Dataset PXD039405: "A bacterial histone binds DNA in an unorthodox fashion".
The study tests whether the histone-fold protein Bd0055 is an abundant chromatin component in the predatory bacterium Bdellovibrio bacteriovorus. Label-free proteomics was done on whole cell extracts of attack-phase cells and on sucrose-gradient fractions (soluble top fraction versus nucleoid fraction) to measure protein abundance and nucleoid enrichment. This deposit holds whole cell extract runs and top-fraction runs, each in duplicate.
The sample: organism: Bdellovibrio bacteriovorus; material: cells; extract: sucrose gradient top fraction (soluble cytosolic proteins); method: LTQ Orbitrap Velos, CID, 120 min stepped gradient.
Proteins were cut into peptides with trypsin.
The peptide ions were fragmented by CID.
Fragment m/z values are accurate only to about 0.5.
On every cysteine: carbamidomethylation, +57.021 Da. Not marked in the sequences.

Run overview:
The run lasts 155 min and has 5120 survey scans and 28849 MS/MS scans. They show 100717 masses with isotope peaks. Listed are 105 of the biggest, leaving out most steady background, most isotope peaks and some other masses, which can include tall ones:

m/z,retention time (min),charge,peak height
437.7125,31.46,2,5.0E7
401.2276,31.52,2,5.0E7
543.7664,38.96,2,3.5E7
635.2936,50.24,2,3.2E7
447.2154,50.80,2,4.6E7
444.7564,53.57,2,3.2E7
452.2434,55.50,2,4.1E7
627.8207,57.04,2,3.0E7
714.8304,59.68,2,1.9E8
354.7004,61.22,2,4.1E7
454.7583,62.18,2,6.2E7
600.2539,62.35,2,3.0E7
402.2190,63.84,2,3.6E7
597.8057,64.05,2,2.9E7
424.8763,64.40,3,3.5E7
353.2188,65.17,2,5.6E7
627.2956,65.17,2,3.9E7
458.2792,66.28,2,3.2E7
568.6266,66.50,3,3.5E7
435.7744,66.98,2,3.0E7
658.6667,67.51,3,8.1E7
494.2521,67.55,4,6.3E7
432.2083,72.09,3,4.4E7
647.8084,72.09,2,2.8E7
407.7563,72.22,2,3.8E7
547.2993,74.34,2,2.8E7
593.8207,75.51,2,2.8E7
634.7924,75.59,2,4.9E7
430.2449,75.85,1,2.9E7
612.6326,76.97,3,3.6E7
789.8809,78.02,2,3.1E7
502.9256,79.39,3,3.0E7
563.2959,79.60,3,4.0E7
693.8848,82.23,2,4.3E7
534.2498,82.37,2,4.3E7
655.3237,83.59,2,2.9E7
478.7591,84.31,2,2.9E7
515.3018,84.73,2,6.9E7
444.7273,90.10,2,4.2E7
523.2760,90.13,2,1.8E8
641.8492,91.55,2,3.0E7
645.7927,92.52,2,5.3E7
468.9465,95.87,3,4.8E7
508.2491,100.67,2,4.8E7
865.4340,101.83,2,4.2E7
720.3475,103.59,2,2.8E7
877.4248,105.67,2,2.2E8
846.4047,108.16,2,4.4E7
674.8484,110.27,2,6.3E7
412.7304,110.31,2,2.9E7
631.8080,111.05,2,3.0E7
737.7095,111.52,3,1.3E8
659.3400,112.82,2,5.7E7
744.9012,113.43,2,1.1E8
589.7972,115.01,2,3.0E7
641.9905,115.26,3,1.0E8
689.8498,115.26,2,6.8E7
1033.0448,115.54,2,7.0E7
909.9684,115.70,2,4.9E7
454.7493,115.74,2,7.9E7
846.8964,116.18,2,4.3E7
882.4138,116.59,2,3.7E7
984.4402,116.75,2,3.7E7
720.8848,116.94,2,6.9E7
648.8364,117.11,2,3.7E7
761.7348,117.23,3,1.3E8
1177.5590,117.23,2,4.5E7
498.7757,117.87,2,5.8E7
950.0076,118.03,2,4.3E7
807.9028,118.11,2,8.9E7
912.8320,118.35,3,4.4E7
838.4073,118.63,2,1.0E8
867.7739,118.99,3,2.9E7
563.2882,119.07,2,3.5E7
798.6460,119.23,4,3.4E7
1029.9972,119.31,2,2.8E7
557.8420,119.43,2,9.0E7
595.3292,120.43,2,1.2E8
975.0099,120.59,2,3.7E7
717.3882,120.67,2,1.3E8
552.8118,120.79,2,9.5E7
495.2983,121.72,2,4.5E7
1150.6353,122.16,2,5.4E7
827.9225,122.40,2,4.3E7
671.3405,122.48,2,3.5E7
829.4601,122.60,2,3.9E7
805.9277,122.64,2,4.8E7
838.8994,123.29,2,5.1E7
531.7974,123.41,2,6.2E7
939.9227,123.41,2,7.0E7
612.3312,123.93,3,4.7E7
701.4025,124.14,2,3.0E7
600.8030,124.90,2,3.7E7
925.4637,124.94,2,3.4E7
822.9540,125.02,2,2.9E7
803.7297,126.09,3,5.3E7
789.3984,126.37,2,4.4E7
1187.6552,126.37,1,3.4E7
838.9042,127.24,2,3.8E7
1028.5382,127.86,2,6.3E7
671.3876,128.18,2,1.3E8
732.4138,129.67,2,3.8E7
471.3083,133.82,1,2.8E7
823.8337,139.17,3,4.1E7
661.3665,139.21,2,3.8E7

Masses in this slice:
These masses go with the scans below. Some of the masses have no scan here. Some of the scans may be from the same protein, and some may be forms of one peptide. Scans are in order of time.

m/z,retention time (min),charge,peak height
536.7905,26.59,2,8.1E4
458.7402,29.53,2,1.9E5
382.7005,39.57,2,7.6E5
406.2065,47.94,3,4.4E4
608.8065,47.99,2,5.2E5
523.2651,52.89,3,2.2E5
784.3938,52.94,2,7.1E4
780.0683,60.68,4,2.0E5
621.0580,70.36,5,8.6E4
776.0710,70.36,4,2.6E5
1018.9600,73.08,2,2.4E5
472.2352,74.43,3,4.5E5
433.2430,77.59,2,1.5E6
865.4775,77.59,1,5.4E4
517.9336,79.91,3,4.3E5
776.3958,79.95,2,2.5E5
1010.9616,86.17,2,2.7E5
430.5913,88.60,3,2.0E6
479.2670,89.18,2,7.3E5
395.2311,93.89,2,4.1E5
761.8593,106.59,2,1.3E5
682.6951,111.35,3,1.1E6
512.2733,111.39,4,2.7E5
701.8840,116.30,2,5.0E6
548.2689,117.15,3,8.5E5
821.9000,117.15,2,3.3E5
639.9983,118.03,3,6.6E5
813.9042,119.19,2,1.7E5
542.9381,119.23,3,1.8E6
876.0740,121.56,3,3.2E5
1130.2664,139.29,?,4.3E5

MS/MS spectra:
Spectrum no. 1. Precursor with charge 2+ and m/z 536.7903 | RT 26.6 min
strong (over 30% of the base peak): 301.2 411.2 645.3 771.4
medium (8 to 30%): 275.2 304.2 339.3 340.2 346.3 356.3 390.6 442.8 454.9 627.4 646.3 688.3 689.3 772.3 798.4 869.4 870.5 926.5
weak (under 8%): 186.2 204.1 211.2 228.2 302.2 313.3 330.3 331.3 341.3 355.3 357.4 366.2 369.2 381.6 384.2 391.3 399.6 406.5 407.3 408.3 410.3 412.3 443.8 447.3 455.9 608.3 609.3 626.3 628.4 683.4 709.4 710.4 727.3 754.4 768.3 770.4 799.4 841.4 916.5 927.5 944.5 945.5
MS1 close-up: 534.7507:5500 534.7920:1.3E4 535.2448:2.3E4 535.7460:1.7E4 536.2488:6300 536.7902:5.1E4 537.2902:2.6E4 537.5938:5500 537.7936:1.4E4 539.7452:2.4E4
Identified fragments: 204.1 is y2 +GK; 275.2 is y3 +A; 346.3 is y4 +A; 447.3 is y5 +T; 645.3 is y7 +PT; 916.5 is y10 +VGD; 313.3 is b3 +RVG; 626.3 is b6 +DPT; 727.3 is b7 +T; 798.4 is b8 +A; 869.4 is b9 +A; 926.5 is b10 +G; 186.2 is y2-H2O; 627.4 is y7-H2O; 410.3 is b4-H2O; 411.2 is b4-NH3; 608.3 is b6-H2O; 709.4 is b7-H2O; 228.2 is a2; 770.4 is a8; 841.4 is a9; 412.3 is b4-NH3 iso1; 646.3 is y7 iso1; 870.5 is b9 iso1; 927.5 is b10 iso1
Peptide matches:
* RVGDPTTAAGK, 99%

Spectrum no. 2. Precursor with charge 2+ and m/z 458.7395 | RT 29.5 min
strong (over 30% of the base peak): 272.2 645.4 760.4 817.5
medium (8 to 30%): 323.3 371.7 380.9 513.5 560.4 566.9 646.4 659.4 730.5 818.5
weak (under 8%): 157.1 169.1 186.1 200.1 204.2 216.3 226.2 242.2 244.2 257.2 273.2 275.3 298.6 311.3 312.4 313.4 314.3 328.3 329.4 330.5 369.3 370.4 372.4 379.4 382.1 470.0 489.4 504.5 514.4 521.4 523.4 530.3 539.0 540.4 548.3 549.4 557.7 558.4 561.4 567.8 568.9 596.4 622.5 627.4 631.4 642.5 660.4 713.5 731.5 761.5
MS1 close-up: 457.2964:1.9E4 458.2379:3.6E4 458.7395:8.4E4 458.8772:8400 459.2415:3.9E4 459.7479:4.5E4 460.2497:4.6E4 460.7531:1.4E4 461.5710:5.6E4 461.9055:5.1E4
Relative to scan 1, the neutral mass is about 156.10 Da lighter. Shared peaks include scan 1's y2, y3 and y7. Shifted by that mass: that scan's b3 to 157.1 (b2 here), b8 to 642.5 (b7 here), b9 to 713.5 (b8 here), y10 to 760.4 (y8 here).
Identified fragments: 204.2 is y2 +GK; 275.3 is y3 +A; 548.3 is y6 +TTA; 645.4 is y7 +P; 323.3 is y7²⁺; 760.4 is y8 +D; 380.9 is y8²⁺; 817.5 is y9 +G; 157.1 is b2 +VG; 272.2 is b3 +D; 369.3 is b4 +P; 642.5 is b7 +TTA; 713.5 is b8 +A; 257.2 is y3-H2O; 530.3 is y6-H2O; 627.4 is y7-H2O; 371.7 is y8-H2O²⁺; 244.2 is a3; 549.4 is y6 iso1; 646.4 is y7 iso1; 761.5 is y8 iso1; 818.5 is y9 iso1
Peptide matches:
* VGDPTTAAGK, 99%

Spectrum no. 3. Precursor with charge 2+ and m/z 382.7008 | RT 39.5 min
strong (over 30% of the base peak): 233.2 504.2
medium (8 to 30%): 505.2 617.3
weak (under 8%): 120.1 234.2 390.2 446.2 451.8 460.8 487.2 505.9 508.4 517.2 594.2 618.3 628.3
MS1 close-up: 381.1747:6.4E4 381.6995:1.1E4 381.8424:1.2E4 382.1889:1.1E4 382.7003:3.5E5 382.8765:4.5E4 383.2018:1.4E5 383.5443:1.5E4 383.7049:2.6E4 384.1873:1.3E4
Identified fragments: 390.2 is y4; 504.2 is y5 +N; 617.3 is y6 +L; 446.2 is b4; 618.3 is b6 +GD; 487.2 is y5-NH3; 233.2 is a2; 505.2 is y5 iso1
Peptide matches:
* FLNAGDK, 95%

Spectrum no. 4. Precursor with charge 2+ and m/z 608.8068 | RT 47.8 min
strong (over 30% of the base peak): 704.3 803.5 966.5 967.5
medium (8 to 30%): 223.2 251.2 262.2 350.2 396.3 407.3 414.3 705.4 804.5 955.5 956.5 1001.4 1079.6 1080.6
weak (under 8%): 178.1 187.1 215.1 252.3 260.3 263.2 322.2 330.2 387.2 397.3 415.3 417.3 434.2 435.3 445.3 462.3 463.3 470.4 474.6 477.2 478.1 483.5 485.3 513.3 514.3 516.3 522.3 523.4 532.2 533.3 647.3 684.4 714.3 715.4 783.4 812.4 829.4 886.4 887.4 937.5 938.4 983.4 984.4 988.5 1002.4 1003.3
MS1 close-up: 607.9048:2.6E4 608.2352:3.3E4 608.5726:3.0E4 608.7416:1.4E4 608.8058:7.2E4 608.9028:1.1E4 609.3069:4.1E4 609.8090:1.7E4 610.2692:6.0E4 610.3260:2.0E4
Identified fragments: 262.2 is y2 +SR; 434.2 is y4 +GD; 533.3 is y5 +V; 647.3 is y6 +N; 704.3 is y7 +G; 803.5 is y8 +V; 966.5 is y9 +Y; 1079.6 is y10 +L; 251.2 is b2 +HL; 414.3 is b3 +Y; 513.3 is b4 +V; 684.4 is b6 +GN; 783.4 is b7 +V; 955.5 is b9 +GD; 417.3 is y4-NH3; 396.3 is b3-H2O; 937.5 is b9-H2O; 223.2 is a2; 485.3 is a4; 415.3 is b3 iso1; 705.4 is y7 iso1; 804.5 is y8 iso1; 956.5 is b9 iso1; 967.5 is y9 iso1; 1080.6 is y10 iso1
Peptide matches:
* HLYVGNVGDSR, 99%

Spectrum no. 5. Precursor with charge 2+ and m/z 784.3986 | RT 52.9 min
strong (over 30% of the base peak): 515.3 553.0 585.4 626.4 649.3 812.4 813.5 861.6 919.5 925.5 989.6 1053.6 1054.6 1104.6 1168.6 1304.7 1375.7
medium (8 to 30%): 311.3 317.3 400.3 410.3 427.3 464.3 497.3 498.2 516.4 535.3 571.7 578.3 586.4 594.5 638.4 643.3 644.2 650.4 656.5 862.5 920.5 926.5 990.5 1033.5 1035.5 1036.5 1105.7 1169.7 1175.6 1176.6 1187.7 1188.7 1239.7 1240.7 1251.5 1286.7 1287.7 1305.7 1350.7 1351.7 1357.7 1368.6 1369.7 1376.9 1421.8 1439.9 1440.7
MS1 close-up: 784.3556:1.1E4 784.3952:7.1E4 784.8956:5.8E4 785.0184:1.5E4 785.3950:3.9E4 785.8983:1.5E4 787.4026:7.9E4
Identified fragments: 317.3 is y3 +VAK; 464.3 is y4 +M[+15.9949]; 535.3 is y5 +A; 649.3 is y6 +N; 812.4 is y7 +Y; 925.5 is y8 +I; 1053.6 is y9 +Q; 1168.6 is y10 +D; 1239.7 is y11 +A; 1368.6 is y12 +E; 1439.9 is y13 +A; 400.3 is b4; 515.3 is b5 +D; 643.3 is b6 +Q; 919.5 is b8 +IY; 1033.5 is b9 +N; 1104.6 is b10 +A; 553.0 is b10²⁺; 1350.7 is b12 +M[+15.9949]V; 1421.8 is b13 +A; 311.3 is b3-H2O; 497.3 is b5-H2O; 626.4 is b6-NH3 or b11²⁺; 516.4 is b5 iso1; 650.4 is y6 iso1; 813.5 is y7 iso1; 920.5 is b8 iso1; 926.5 is y8 iso1; 1054.6 is y9 iso1; 1105.7 is b10 iso1; 1169.7 is y10 iso1; 1240.7 is y11 iso1; 1369.7 is y12 iso1; 1440.7 is y13 iso1
Peptide matches:
* KAEADQIYNAM[+15.9949]VAK, 99%

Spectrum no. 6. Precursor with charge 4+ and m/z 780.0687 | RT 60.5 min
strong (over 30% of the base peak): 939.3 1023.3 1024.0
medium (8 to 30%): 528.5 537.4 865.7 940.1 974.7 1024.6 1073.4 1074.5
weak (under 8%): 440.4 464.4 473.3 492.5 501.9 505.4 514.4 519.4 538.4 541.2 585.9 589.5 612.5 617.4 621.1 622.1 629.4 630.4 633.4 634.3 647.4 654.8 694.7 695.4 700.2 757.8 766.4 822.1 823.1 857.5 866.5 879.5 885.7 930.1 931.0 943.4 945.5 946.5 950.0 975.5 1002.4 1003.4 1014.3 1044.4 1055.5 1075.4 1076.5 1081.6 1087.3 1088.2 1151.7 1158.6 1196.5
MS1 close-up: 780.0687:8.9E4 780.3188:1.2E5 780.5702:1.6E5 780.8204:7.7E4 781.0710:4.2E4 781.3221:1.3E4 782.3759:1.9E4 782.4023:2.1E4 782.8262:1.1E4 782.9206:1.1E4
Identified fragments: 629.4 is y5; 822.1 is y14²⁺; 865.7 is y15²⁺ +S; 939.3 is y16²⁺ +F; 974.7 is y17²⁺ +A; 1023.3 is y18²⁺ +P; 945.5 is b8; 473.3 is b8²⁺; 1002.4 is b9 +G; 1073.4 is b10 +A; 537.4 is b10²⁺; 585.9 is b11²⁺ +P; 528.5 is b10-H2O²⁺; 946.5 is b8 iso1; 1003.4 is b9 iso1; 1074.5 is b10 iso1
Peptide matches:
* DAHEM[+15.9949]ESEGAPAFSEDTTDSDIHHSEEK, 99%

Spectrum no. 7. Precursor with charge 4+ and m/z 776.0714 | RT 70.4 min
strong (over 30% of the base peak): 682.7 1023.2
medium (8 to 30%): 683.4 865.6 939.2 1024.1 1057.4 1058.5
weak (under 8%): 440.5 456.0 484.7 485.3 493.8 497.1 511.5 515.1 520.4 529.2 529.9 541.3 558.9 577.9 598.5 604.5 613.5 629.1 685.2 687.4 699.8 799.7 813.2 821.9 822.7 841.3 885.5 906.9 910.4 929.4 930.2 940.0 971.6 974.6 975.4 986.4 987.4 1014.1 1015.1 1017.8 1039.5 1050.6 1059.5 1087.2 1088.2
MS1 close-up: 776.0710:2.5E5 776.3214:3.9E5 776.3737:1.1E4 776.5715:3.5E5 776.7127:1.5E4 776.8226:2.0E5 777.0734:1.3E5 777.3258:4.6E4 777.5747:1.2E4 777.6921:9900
Relative to scan 6, the neutral mass is about 15.99 Da lighter. The peaks in common include that scan's y15²⁺, y16²⁺, y17²⁺ and y18²⁺. Moved by the same mass, divided by the ion's charge: that scan's b9 to 986.4, b10 to 1057.4, b10²⁺ to 529.2, b11²⁺ to 577.9.
Identified fragments: 865.6 is y15²⁺; 939.2 is y16²⁺ +F; 974.6 is y17²⁺ +A; 1023.2 is y18²⁺ +P; 682.7 is y18³⁺; 1087.2 is y20²⁺ +GA; 986.4 is b9; 493.8 is b9²⁺; 1057.4 is b10 +A; 529.2 is b10²⁺; 577.9 is b11²⁺ +P; 1014.1 is y18-H2O²⁺; 987.4 is b9 iso1
Peptide matches:
* DAHEMESEGAPAFSEDTTDSDIHHSEEK, 90%

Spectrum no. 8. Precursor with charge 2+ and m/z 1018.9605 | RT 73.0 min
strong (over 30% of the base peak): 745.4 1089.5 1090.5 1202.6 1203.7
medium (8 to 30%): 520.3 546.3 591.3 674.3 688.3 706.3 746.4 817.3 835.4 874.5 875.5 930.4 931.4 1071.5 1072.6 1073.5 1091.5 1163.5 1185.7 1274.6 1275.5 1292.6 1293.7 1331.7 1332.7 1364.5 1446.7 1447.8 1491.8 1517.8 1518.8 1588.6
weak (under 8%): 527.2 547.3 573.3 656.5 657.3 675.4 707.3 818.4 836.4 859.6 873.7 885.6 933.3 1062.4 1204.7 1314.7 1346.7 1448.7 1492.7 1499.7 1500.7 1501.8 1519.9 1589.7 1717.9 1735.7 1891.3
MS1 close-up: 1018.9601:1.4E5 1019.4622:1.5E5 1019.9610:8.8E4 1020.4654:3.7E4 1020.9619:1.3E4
Identified fragments: 546.3 is y5; 674.3 is y6 +Q; 745.4 is y7 +A; 874.5 is y8 +E; 1089.5 is y10 +NT; 1202.6 is y11 +I; 1331.7 is y12 +E; 1446.7 is y13 +D; 1517.8 is y14 +A; 1717.9 is y16 +EA; 859.6 is y16²⁺; 520.3 is b5; 591.3 is b6 +A; 706.3 is b7 +D; 835.4 is b8 +E; 1062.4 is b10 +IN; 1163.5 is b11 +T; 1292.6 is b12 +E; 1491.8 is b14 +AQ; 1071.5 is y10-H2O; 1072.6 is y10-NH3; 1185.7 is y11-NH3; 1314.7 is y12-NH3; 1499.7 is y14-H2O; 1500.7 is y14-NH3; 573.3 is b6-H2O; 688.3 is b7-H2O; 817.3 is b8-H2O; 930.4 is b9-H2O; 1274.6 is b12-H2O; 1346.7 is b13-NH3; 1588.6 is b15-NH3 or y15; 547.3 is y5 iso1; 675.4 is y6 iso1; 707.3 is b7 iso1; 746.4 is y7 iso1; 818.4 is b8-H2O iso1; 836.4 is b8 iso1; 875.5 is y8 iso1; 931.4 is b9-H2O iso1; 1073.5 is y10-NH3 iso1; 1090.5 is y10 iso1; 1203.7 is y11 iso1; 1293.7 is b12 iso1; 1332.7 is y12 iso1; 1447.8 is y13 iso1; 1492.7 is b14 iso1; 1501.8 is y14-NH3 iso1; 1518.8 is y14 iso1
Peptide matches:
* ATM[+15.9949]EAADEINTEAQNEGVK, 99%

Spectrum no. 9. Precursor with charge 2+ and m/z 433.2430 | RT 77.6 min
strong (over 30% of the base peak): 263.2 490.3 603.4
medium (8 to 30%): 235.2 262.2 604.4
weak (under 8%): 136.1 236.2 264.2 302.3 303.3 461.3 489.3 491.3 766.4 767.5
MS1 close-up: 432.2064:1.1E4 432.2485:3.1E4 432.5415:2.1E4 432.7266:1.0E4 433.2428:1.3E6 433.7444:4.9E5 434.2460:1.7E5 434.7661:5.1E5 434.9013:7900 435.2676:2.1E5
Identified fragments: 262.2 is y2 +SR; 490.3 is y4 +LD; 603.4 is y5 +L; 766.4 is y6 +Y; 263.2 is b2 +VY; 489.3 is b4 +LL; 235.2 is a2; 136.1 is imm(Y); 491.3 is y4 iso1; 767.5 is y6 iso1
Peptide matches:
* VYLLDSR, 99%

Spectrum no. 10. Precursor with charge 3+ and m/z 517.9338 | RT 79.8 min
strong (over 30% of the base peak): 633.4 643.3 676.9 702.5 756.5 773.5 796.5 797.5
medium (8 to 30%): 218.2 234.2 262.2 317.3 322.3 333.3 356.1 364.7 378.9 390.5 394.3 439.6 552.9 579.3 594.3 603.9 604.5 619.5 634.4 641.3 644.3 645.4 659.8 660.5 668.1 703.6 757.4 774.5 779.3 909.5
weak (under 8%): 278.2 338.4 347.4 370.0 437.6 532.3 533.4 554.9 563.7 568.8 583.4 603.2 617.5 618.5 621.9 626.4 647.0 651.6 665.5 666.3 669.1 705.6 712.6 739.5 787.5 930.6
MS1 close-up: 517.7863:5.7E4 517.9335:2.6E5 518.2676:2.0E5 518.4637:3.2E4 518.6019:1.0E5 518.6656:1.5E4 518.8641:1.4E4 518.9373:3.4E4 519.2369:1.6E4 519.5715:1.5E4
Against scan 5, the neutral mass is about 16.00 Da lighter. The peaks in common include scan 5's b6, b10²⁺ and y3. Moved by the same mass: scan 5's y6 to 633.4, y7 to 796.5, y8 to 909.5.
Identified fragments: 218.2 is y2 +AK; 317.3 is y3 +V; 633.4 is y6 +NAM; 796.5 is y7 +Y; 909.5 is y8 +I; 676.9 is y12²⁺; 712.6 is y13²⁺ +A; 643.3 is b6; 322.3 is b6²⁺; 756.5 is b7 +I; 378.9 is b7²⁺; 552.9 is b10²⁺ +YNA; 618.5 is b11²⁺ +M; 626.4 is b6-NH3; 668.1 is b12²⁺ or y12-H2O²⁺; 634.4 is y6 iso1; 644.3 is b6 iso1; 757.4 is b7 iso1; 797.5 is y7 iso1
Peptide matches:
* KAEADQIYNAMVAK, 99%

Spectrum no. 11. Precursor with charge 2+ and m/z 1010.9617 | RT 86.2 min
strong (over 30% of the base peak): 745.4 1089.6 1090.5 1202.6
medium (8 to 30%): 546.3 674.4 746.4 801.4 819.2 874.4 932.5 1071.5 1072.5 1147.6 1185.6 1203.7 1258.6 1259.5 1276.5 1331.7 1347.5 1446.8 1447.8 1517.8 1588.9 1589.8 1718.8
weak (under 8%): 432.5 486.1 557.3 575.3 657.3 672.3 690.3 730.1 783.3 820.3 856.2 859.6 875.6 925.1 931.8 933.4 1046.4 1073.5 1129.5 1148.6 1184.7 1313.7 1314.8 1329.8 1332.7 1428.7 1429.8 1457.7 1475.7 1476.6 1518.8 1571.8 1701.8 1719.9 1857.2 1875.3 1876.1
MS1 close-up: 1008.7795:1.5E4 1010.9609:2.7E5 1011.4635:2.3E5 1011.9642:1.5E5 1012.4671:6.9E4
Relative to scan 8, the neutral mass is about 16.00 Da lighter. The peaks in common include scan 8's y7, y8, y10, y11, y12, y13, y14 and y16²⁺. Moved by the same mass: scan 8's b6 to 575.3, b7 to 690.3, b8 to 819.2, b10 to 1046.4, b11 to 1147.6.
Identified fragments: 432.5 is y4; 546.3 is y5 +N; 674.4 is y6 +Q; 745.4 is y7 +A; 874.4 is y8 +E; 1089.6 is y10 +NT; 1202.6 is y11 +I; 1331.7 is y12 +E; 1446.8 is y13 +D; 1517.8 is y14 +A; 1588.9 is y15 +A; 859.6 is y16²⁺ +E; 925.1 is y17²⁺ +M; 575.3 is b6; 690.3 is b7 +D; 819.2 is b8 +E; 932.5 is b9 +I; 1046.4 is b10 +N; 1147.6 is b11 +T; 1276.5 is b12 +E; 1347.5 is b13 +A; 1475.7 is b14 +Q; 1589.8 is b15 +N; 1718.8 is b16 +E; 1071.5 is y10-H2O; 1072.5 is y10-NH3; 1184.7 is y11-H2O; 1185.6 is y11-NH3; 1313.7 is y12-H2O; 1428.7 is y13-H2O; 1429.8 is y13-NH3; 486.1 is b5-H2O; 557.3 is b6-H2O; 672.3 is b7-H2O; 801.4 is b8-H2O; 1129.5 is b11-H2O; 1258.6 is b12-H2O; 1329.8 is b13-H2O; 1457.7 is b14-H2O; 1701.8 is b16-NH3; 746.4 is y7 iso1; 820.3 is b8 iso1; 875.6 is y8 iso1; 933.4 is b9 iso1; 1073.5 is y10-NH3 iso1; 1090.5 is y10 iso1; 1148.6 is b11 iso1; 1203.7 is y11 iso1; 1314.8 is y12-H2O iso1; 1332.7 is y12 iso1; 1447.8 is y13 iso1; 1476.6 is b14 iso1; 1518.8 is y14 iso1; 1719.9 is b16 iso1
Peptide matches:
* ATMEAADEINTEAQNEGVK, 99%

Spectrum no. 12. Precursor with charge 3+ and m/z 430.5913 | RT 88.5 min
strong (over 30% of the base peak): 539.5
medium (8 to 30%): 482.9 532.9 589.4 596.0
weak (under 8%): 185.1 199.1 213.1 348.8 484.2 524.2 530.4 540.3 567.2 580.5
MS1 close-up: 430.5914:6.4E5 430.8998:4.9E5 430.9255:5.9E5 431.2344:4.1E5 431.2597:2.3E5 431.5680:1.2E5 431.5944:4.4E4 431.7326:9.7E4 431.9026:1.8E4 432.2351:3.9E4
Identified fragments: 484.2 is y4; 482.9 is y8²⁺; 539.5 is y9²⁺ +I; 596.0 is y10²⁺ +L; 213.1 is b2 +VL; 185.1 is a2
Peptide matches:
* VLIIDDHPIVR, 90%

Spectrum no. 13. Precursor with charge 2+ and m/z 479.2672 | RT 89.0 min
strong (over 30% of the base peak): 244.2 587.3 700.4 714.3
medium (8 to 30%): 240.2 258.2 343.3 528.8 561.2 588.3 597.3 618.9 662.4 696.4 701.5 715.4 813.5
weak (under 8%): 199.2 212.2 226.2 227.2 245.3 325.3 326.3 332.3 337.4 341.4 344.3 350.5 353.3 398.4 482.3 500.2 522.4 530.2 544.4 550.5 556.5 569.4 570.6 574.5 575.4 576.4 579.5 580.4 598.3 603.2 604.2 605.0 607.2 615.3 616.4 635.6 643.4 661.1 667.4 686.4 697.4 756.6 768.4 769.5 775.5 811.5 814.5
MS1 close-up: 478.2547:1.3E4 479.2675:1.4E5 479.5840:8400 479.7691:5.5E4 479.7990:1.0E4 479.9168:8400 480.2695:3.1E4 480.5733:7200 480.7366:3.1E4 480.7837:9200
Identified fragments: 244.2 is y2 +PK; 343.3 is y3 +V; 587.3 is y5 +ED; 700.4 is y6 +L; 813.5 is y7 +L; 258.2 is b3 +GSL; 500.2 is b5 +LE; 615.3 is b6 +D; 714.3 is b7 +V; 811.5 is b8 +P; 226.2 is y2-H2O; 569.4 is y5-H2O; 240.2 is b3-H2O; 353.3 is b4-H2O; 482.3 is b5-H2O; 597.3 is b6-H2O; 696.4 is b7-H2O; 686.4 is a7; 588.3 is y5 iso1; 616.4 is b6 iso1; 697.4 is b7-H2O iso1; 701.5 is y6 iso1; 715.4 is b7 iso1; 814.5 is y7 iso1
Peptide matches:
* GSLLEDVPK, 99%

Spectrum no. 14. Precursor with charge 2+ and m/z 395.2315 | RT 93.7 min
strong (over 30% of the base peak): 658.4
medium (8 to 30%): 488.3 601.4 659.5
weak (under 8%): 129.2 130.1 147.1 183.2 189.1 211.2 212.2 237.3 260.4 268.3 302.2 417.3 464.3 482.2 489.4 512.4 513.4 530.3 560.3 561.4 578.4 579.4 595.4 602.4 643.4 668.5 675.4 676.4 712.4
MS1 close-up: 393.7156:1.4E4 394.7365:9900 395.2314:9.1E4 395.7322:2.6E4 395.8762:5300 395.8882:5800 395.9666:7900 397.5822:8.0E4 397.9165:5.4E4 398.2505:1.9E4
Identified fragments: 147.1 is y1 +K; 488.3 is y4 +DLI; 601.4 is y5 +I; 658.4 is y6 +G; 189.1 is b2 +MG; 302.2 is b3 +I; 417.3 is b4 +D; 530.3 is b5 +L; 643.4 is b6 +I; 489.4 is y4 iso1; 602.4 is y5 iso1; 659.5 is y6 iso1
Peptide matches:
* MGIDLIK, 99%

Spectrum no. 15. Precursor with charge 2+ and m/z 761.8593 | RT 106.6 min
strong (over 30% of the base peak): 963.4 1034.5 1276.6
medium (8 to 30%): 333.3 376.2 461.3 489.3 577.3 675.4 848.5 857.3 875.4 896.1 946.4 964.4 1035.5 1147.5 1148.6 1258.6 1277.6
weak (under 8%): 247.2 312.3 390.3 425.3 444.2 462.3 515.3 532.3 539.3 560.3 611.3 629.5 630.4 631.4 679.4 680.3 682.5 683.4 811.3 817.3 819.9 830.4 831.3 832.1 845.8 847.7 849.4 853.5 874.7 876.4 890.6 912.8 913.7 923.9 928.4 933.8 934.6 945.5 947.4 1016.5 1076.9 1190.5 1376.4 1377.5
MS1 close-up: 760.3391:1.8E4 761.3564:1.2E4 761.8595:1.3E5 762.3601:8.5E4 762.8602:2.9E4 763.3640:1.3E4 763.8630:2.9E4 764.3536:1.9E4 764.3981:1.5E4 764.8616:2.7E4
Identified fragments: 333.3 is y2 +WK; 462.3 is y3 +E; 577.3 is y4 +D; 848.5 is y7 +TVA; 963.4 is y8 +D; 1034.5 is y9 +A; 1147.5 is y10 +I; 1276.6 is y11 +E; 247.2 is b2 +VM[+15.9949]; 376.2 is b3 +E; 489.3 is b4 +I; 675.4 is b6 +AD; 875.4 is b8 +TV; 1190.5 is b11 +ADE; 444.2 is y3-H2O; 830.4 is y7-H2O; 945.5 is y8-H2O; 1016.5 is y9-H2O; 1258.6 is y11-H2O; 461.3 is a4; 532.3 is a5; 946.4 is b9 or y8-NH3; 831.3 is y7-H2O iso1; 849.4 is y7 iso1; 876.4 is b8 iso1; 964.4 is y8 iso1; 1035.5 is y9 iso1; 1148.6 is y10 iso1; 1277.6 is y11 iso1
Peptide matches:
* VM[+15.9949]EIADTVADEWK, 99%

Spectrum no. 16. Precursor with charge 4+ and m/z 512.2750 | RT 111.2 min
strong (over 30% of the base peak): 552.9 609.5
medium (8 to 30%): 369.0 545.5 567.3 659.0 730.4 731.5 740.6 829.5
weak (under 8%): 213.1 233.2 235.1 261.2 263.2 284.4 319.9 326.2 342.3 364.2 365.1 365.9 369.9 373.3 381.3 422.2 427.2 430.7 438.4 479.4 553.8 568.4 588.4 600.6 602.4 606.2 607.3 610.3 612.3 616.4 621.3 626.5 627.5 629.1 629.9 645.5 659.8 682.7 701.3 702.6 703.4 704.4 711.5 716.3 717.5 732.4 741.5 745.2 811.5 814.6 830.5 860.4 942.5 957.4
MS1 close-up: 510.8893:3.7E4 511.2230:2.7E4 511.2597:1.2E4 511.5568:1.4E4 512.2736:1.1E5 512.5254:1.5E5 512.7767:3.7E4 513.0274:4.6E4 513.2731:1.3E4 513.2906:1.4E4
Identified fragments: 373.3 is y7²⁺; 860.4 is y8 +D; 430.7 is y8²⁺; 957.4 is y9 +P; 479.4 is y9²⁺; 552.9 is y10²⁺ +F; 369.0 is y10³⁺; 609.5 is y11²⁺ +L; 659.0 is y12²⁺ +V; 740.6 is y13²⁺ +Y; 438.4 is b4; 567.3 is b5 +E; 730.4 is b6 +Y; 829.5 is b7 +V; 942.5 is b8 +L; 545.5 is b9²⁺ +F; 568.4 is b5 iso1; 731.5 is b6 iso1; 830.5 is b7 iso1
Peptide matches:
* KIPVEYVLFPDEGHGFAK, 99%

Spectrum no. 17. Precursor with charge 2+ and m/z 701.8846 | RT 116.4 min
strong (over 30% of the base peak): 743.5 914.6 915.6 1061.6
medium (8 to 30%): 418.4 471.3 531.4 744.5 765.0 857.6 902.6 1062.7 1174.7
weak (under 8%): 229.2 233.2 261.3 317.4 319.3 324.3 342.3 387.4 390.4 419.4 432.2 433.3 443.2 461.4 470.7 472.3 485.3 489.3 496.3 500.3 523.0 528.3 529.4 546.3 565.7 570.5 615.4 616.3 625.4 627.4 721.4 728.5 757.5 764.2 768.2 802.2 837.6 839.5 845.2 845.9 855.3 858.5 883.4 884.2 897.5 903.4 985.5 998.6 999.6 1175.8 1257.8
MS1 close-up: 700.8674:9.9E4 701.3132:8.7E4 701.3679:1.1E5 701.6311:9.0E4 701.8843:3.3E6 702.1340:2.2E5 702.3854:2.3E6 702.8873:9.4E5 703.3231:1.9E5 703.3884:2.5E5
Identified fragments: 317.4 is y3 +GIK; 418.4 is y4 +T; 531.4 is y5 +I; 743.5 is y7 +PD; 857.6 is y8 +N; 914.6 is y9 +G; 1061.6 is y10 +F; 1174.7 is y11 +L; 229.2 is b2 +EV; 342.3 is b3 +L; 489.3 is b4 +F; 546.3 is b5 +G; 757.5 is b7 +NP; 985.5 is b9 +DI; 839.5 is y8-H2O; 897.5 is y9-NH3; 324.3 is b3-H2O; 471.3 is b4-H2O; 528.3 is b5-H2O; 461.4 is a4; 419.4 is y4 iso1; 744.5 is y7 iso1; 858.5 is y8 iso1; 915.6 is y9 iso1; 1062.7 is y10 iso1; 1175.8 is y11 iso1
Peptide matches:
* EVLFGNPDITGIK, 99%

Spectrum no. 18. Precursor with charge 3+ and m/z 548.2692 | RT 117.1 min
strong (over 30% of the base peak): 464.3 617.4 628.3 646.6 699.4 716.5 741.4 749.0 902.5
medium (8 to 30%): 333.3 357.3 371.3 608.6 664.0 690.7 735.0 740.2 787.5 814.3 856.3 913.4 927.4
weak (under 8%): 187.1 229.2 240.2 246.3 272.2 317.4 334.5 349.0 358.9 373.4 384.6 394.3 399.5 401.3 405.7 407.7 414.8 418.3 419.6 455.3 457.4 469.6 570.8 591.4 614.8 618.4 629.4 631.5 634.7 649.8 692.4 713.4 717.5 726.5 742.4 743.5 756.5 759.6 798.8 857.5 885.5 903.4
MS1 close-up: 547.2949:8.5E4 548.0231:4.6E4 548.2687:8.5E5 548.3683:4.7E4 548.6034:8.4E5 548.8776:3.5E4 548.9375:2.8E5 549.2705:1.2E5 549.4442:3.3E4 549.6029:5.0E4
Identified fragments: 246.3 is y2 +VK; 317.4 is y3 +A; 617.4 is y5 +NW; 716.5 is y6 +V; 787.5 is y7 +A; 394.3 is y7²⁺; 902.5 is y8 +D; 628.3 is b5; 741.4 is b6 +I; 371.3 is b6²⁺; 856.3 is b7 +D; 927.4 is b8 +A; 464.3 is b8²⁺; 570.8 is b10²⁺ +VN; 664.0 is b11²⁺ +W; 699.4 is b12²⁺ +A; 229.2 is y2-NH3; 690.7 is b12-H2O²⁺ or b12-NH3²⁺; 740.2 is b13-H2O²⁺ or y13-NH3²⁺; 618.4 is y5 iso1; 629.4 is b5 iso1; 717.5 is y6 iso1; 742.4 is b6 iso1; 857.5 is b7 iso1; 903.4 is y8 iso1
Peptide matches:
* M[+15.9949]HDDLIDAVNWAVK, 99%

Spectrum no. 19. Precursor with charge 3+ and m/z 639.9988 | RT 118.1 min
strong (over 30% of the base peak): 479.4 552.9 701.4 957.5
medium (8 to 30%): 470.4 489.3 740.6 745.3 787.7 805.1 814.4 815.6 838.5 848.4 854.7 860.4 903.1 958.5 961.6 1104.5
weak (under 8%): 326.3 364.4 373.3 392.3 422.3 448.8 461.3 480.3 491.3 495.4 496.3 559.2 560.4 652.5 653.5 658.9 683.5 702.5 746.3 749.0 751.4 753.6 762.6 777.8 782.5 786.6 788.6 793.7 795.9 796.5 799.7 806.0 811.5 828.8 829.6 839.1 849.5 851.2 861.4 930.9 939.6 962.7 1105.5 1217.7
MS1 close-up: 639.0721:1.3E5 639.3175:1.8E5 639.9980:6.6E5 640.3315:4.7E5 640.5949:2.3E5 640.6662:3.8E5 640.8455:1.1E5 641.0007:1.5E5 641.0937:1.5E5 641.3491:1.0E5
Against scan 16, this peptide measures about 128.10 Da lighter. Recurring here: that scan's y8, y9, y9²⁺, y10²⁺, y12²⁺ and y13²⁺. Moved by the same mass: scan 16's b7 to 701.4 (b6 here), b8 to 814.4 (b7 here).
Identified fragments: 745.3 is y7; 860.4 is y8 +D; 957.5 is y9 +P; 479.4 is y9²⁺; 1104.5 is y10 +F; 552.9 is y10²⁺; 1217.7 is y11 +L; 658.9 is y12²⁺ +V; 740.6 is y13²⁺ +Y; 805.1 is y14²⁺ +E; 854.7 is y15²⁺ +V; 903.1 is y16²⁺ +P; 701.4 is b6; 814.4 is b7 +L; 961.6 is b8 +F; 749.0 is b13²⁺; 470.4 is y9-H2O²⁺; 683.5 is b6-H2O; 702.5 is b6 iso1; 746.3 is y7 iso1; 815.6 is b7 iso1; 861.4 is y8 iso1; 958.5 is y9 iso1; 962.7 is b8 iso1; 1105.5 is y10 iso1
Peptide matches:
* IPVEYVLFPDEGHGFAK, 99%

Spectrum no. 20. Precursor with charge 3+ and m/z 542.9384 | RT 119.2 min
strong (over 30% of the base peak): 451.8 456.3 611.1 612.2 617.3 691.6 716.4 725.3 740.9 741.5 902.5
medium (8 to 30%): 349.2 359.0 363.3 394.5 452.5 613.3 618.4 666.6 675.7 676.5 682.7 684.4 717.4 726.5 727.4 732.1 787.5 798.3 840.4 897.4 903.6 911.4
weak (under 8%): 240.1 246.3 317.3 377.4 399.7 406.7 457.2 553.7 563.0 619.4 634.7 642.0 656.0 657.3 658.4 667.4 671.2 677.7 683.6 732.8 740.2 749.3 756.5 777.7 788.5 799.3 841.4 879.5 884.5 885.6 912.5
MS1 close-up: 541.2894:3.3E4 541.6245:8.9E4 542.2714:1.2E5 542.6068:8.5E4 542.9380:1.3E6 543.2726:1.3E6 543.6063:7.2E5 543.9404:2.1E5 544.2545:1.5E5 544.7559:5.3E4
Compared with scan 18, this peptide measures about 15.99 Da lighter. Shared peaks include scan 18's y2, y3, y5, y6, y7, y7²⁺ and y8. Moved by the same mass, divided by the ion's charge: scan 18's b5 to 612.2, b6 to 725.3, b6²⁺ to 363.3, b7 to 840.4, b8 to 911.4.
Identified fragments: 246.3 is y2 +VK; 317.3 is y3 +A; 617.3 is y5 +NW; 716.4 is y6 +V; 359.0 is y6²⁺; 787.5 is y7 +A; 394.5 is y7²⁺; 902.5 is y8 +D; 451.8 is y8²⁺; 612.2 is b5; 725.3 is b6 +I; 363.3 is b6²⁺; 840.4 is b7 +D; 911.4 is b8 +A; 456.3 is b8²⁺; 656.0 is b11²⁺ +VNW; 691.6 is b12²⁺ +A; 740.9 is b13²⁺ +V; 884.5 is y8-H2O; 732.1 is b13-H2O²⁺; 613.3 is b5 iso1; 618.4 is y5 iso1; 717.4 is y6 iso1; 788.5 is y7 iso1; 841.4 is b7 iso1; 903.6 is y8 iso1; 912.5 is b8 iso1
Peptide matches:
* MHDDLIDAVNWAVK, 99%

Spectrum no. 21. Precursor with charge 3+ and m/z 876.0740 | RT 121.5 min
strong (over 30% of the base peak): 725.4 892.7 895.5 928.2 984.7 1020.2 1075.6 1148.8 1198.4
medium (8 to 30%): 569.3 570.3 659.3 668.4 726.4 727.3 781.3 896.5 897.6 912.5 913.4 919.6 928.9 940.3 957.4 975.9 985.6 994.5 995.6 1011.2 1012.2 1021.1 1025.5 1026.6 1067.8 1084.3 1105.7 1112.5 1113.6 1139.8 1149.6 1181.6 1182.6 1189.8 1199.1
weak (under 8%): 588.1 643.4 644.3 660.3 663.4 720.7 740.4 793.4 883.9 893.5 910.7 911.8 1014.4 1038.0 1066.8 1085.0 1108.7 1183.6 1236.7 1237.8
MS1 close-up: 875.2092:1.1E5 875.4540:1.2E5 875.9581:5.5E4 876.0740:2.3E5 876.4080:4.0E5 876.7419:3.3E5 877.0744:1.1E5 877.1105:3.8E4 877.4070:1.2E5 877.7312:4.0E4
Identified fragments: 569.3 is y4; 668.4 is y5 +V; 781.3 is y6 +L; 912.5 is y7 +M; 1112.5 is y9 +TV; 663.4 is y11²⁺ +NV; 892.7 is y16²⁺; 928.2 is y17²⁺ +A; 984.7 is y18²⁺ +L; 1020.2 is y19²⁺ +A; 1084.3 is y20²⁺ +Q; 1148.8 is y21²⁺ +E; 1198.4 is y22²⁺ +V; 588.1 is b5; 659.3 is b6 +A; 957.4 is b9 +LAN; 1014.4 is b10 +G; 940.3 is b9-NH3; 660.3 is b6 iso1; 913.4 is y7 iso1; 1113.6 is y9 iso1
Peptide matches:
* ACVEQALANGGDDNVTVMLVHFHE, 99%

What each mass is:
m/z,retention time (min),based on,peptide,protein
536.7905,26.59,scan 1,RVGDPTTAAGK,Dipeptidyl anminopeptidase (Q6MK90)
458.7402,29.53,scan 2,VGDPTTAAGK,Dipeptidyl anminopeptidase (Q6MK90)
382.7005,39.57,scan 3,FLNAGDK,Dipeptidyl anminopeptidase (Q6MK90)
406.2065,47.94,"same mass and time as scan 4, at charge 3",HLYVGNVGDSR,Protein phosphatase (Q6MQR3)
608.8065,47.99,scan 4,HLYVGNVGDSR,Protein phosphatase (Q6MQR3)
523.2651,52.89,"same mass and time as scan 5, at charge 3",KAEADQIYNAM[+15.9949]VAK,Dipeptidyl anminopeptidase (Q6MK90)
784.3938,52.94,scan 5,KAEADQIYNAM[+15.9949]VAK,Dipeptidyl anminopeptidase (Q6MK90)
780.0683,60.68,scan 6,DAHEM[+15.9949]ESEGAPAFSEDTTDSDIHHSEEK,Uncharacterized protein (Q6MND1)
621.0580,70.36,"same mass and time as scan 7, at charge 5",DAHEMESEGAPAFSEDTTDSDIHHSEEK,Uncharacterized protein (Q6MND1)
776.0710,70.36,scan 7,DAHEMESEGAPAFSEDTTDSDIHHSEEK,Uncharacterized protein (Q6MND1)
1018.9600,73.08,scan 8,ATM[+15.9949]EAADEINTEAQNEGVK,Uncharacterized protein (Q6MND1)
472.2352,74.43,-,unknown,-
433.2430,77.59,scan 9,VYLLDSR,Dipeptidyl anminopeptidase (Q6MK90)
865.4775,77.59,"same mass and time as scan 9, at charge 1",VYLLDSR,Dipeptidyl anminopeptidase (Q6MK90)
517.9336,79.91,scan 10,KAEADQIYNAMVAK,Dipeptidyl anminopeptidase (Q6MK90)
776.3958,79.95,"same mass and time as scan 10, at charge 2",KAEADQIYNAMVAK,Dipeptidyl anminopeptidase (Q6MK90)
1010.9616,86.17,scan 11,ATMEAADEINTEAQNEGVK,Uncharacterized protein (Q6MND1)
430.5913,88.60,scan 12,VLIIDDHPIVR,Two-component response regulator (Q6ML78)
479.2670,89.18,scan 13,GSLLEDVPK,Two-component response regulator (Q6ML78)
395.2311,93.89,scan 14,MGIDLIK,Uncharacterized protein (Q6MND1)
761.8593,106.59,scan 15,VM[+15.9949]EIADTVADEWK,Uncharacterized protein (Q6MND1)
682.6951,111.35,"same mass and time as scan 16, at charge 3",KIPVEYVLFPDEGHGFAK,Dipeptidyl anminopeptidase (Q6MK90)
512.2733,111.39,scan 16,KIPVEYVLFPDEGHGFAK,Dipeptidyl anminopeptidase (Q6MK90)
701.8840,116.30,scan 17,EVLFGNPDITGIK,Dipeptidyl anminopeptidase (Q6MK90)
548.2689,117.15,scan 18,M[+15.9949]HDDLIDAVNWAVK,Dipeptidyl anminopeptidase (Q6MK90)
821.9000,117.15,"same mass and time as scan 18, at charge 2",M[+15.9949]HDDLIDAVNWAVK,Dipeptidyl anminopeptidase (Q6MK90)
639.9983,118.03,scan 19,IPVEYVLFPDEGHGFAK,Dipeptidyl anminopeptidase (Q6MK90)
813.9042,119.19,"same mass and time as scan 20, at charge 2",MHDDLIDAVNWAVK,Dipeptidyl anminopeptidase (Q6MK90)
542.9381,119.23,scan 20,MHDDLIDAVNWAVK,Dipeptidyl anminopeptidase (Q6MK90)
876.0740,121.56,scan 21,ACVEQALANGGDDNVTVMLVHFHE,Protein phosphatase (Q6MQR3)
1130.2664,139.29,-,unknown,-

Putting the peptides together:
- Scans 1, 2, 3, 5, 9, 10, 16, 17, 18, 19 and 20: 9 peptides of Dipeptidyl anminopeptidase (Bd2519, Q6MK90). These scans cover residues 37-49, 246-252, 454-460, 466-479, 544-554 and 586-617 of its 659 residues.
- Scans 4 and 21: 2 peptides of Protein phosphatase (Bd0397, Q6MQR3). These scans cover residues 123-133 and 231-254 of its 254 residues.
- Scans 6, 7, 8, 11, 14 and 15: 4 peptides of Uncharacterized protein (Bd1327, Q6MND1). These scans cover residues 62-80, 87-114, 132-144 and 188-194 of its 202 residues.
- Scans 12 and 13: 2 peptides of Two-component response regulator (Bd2139, Q6ML78). These scans cover residues 6-16 and 108-116 of its 204 residues.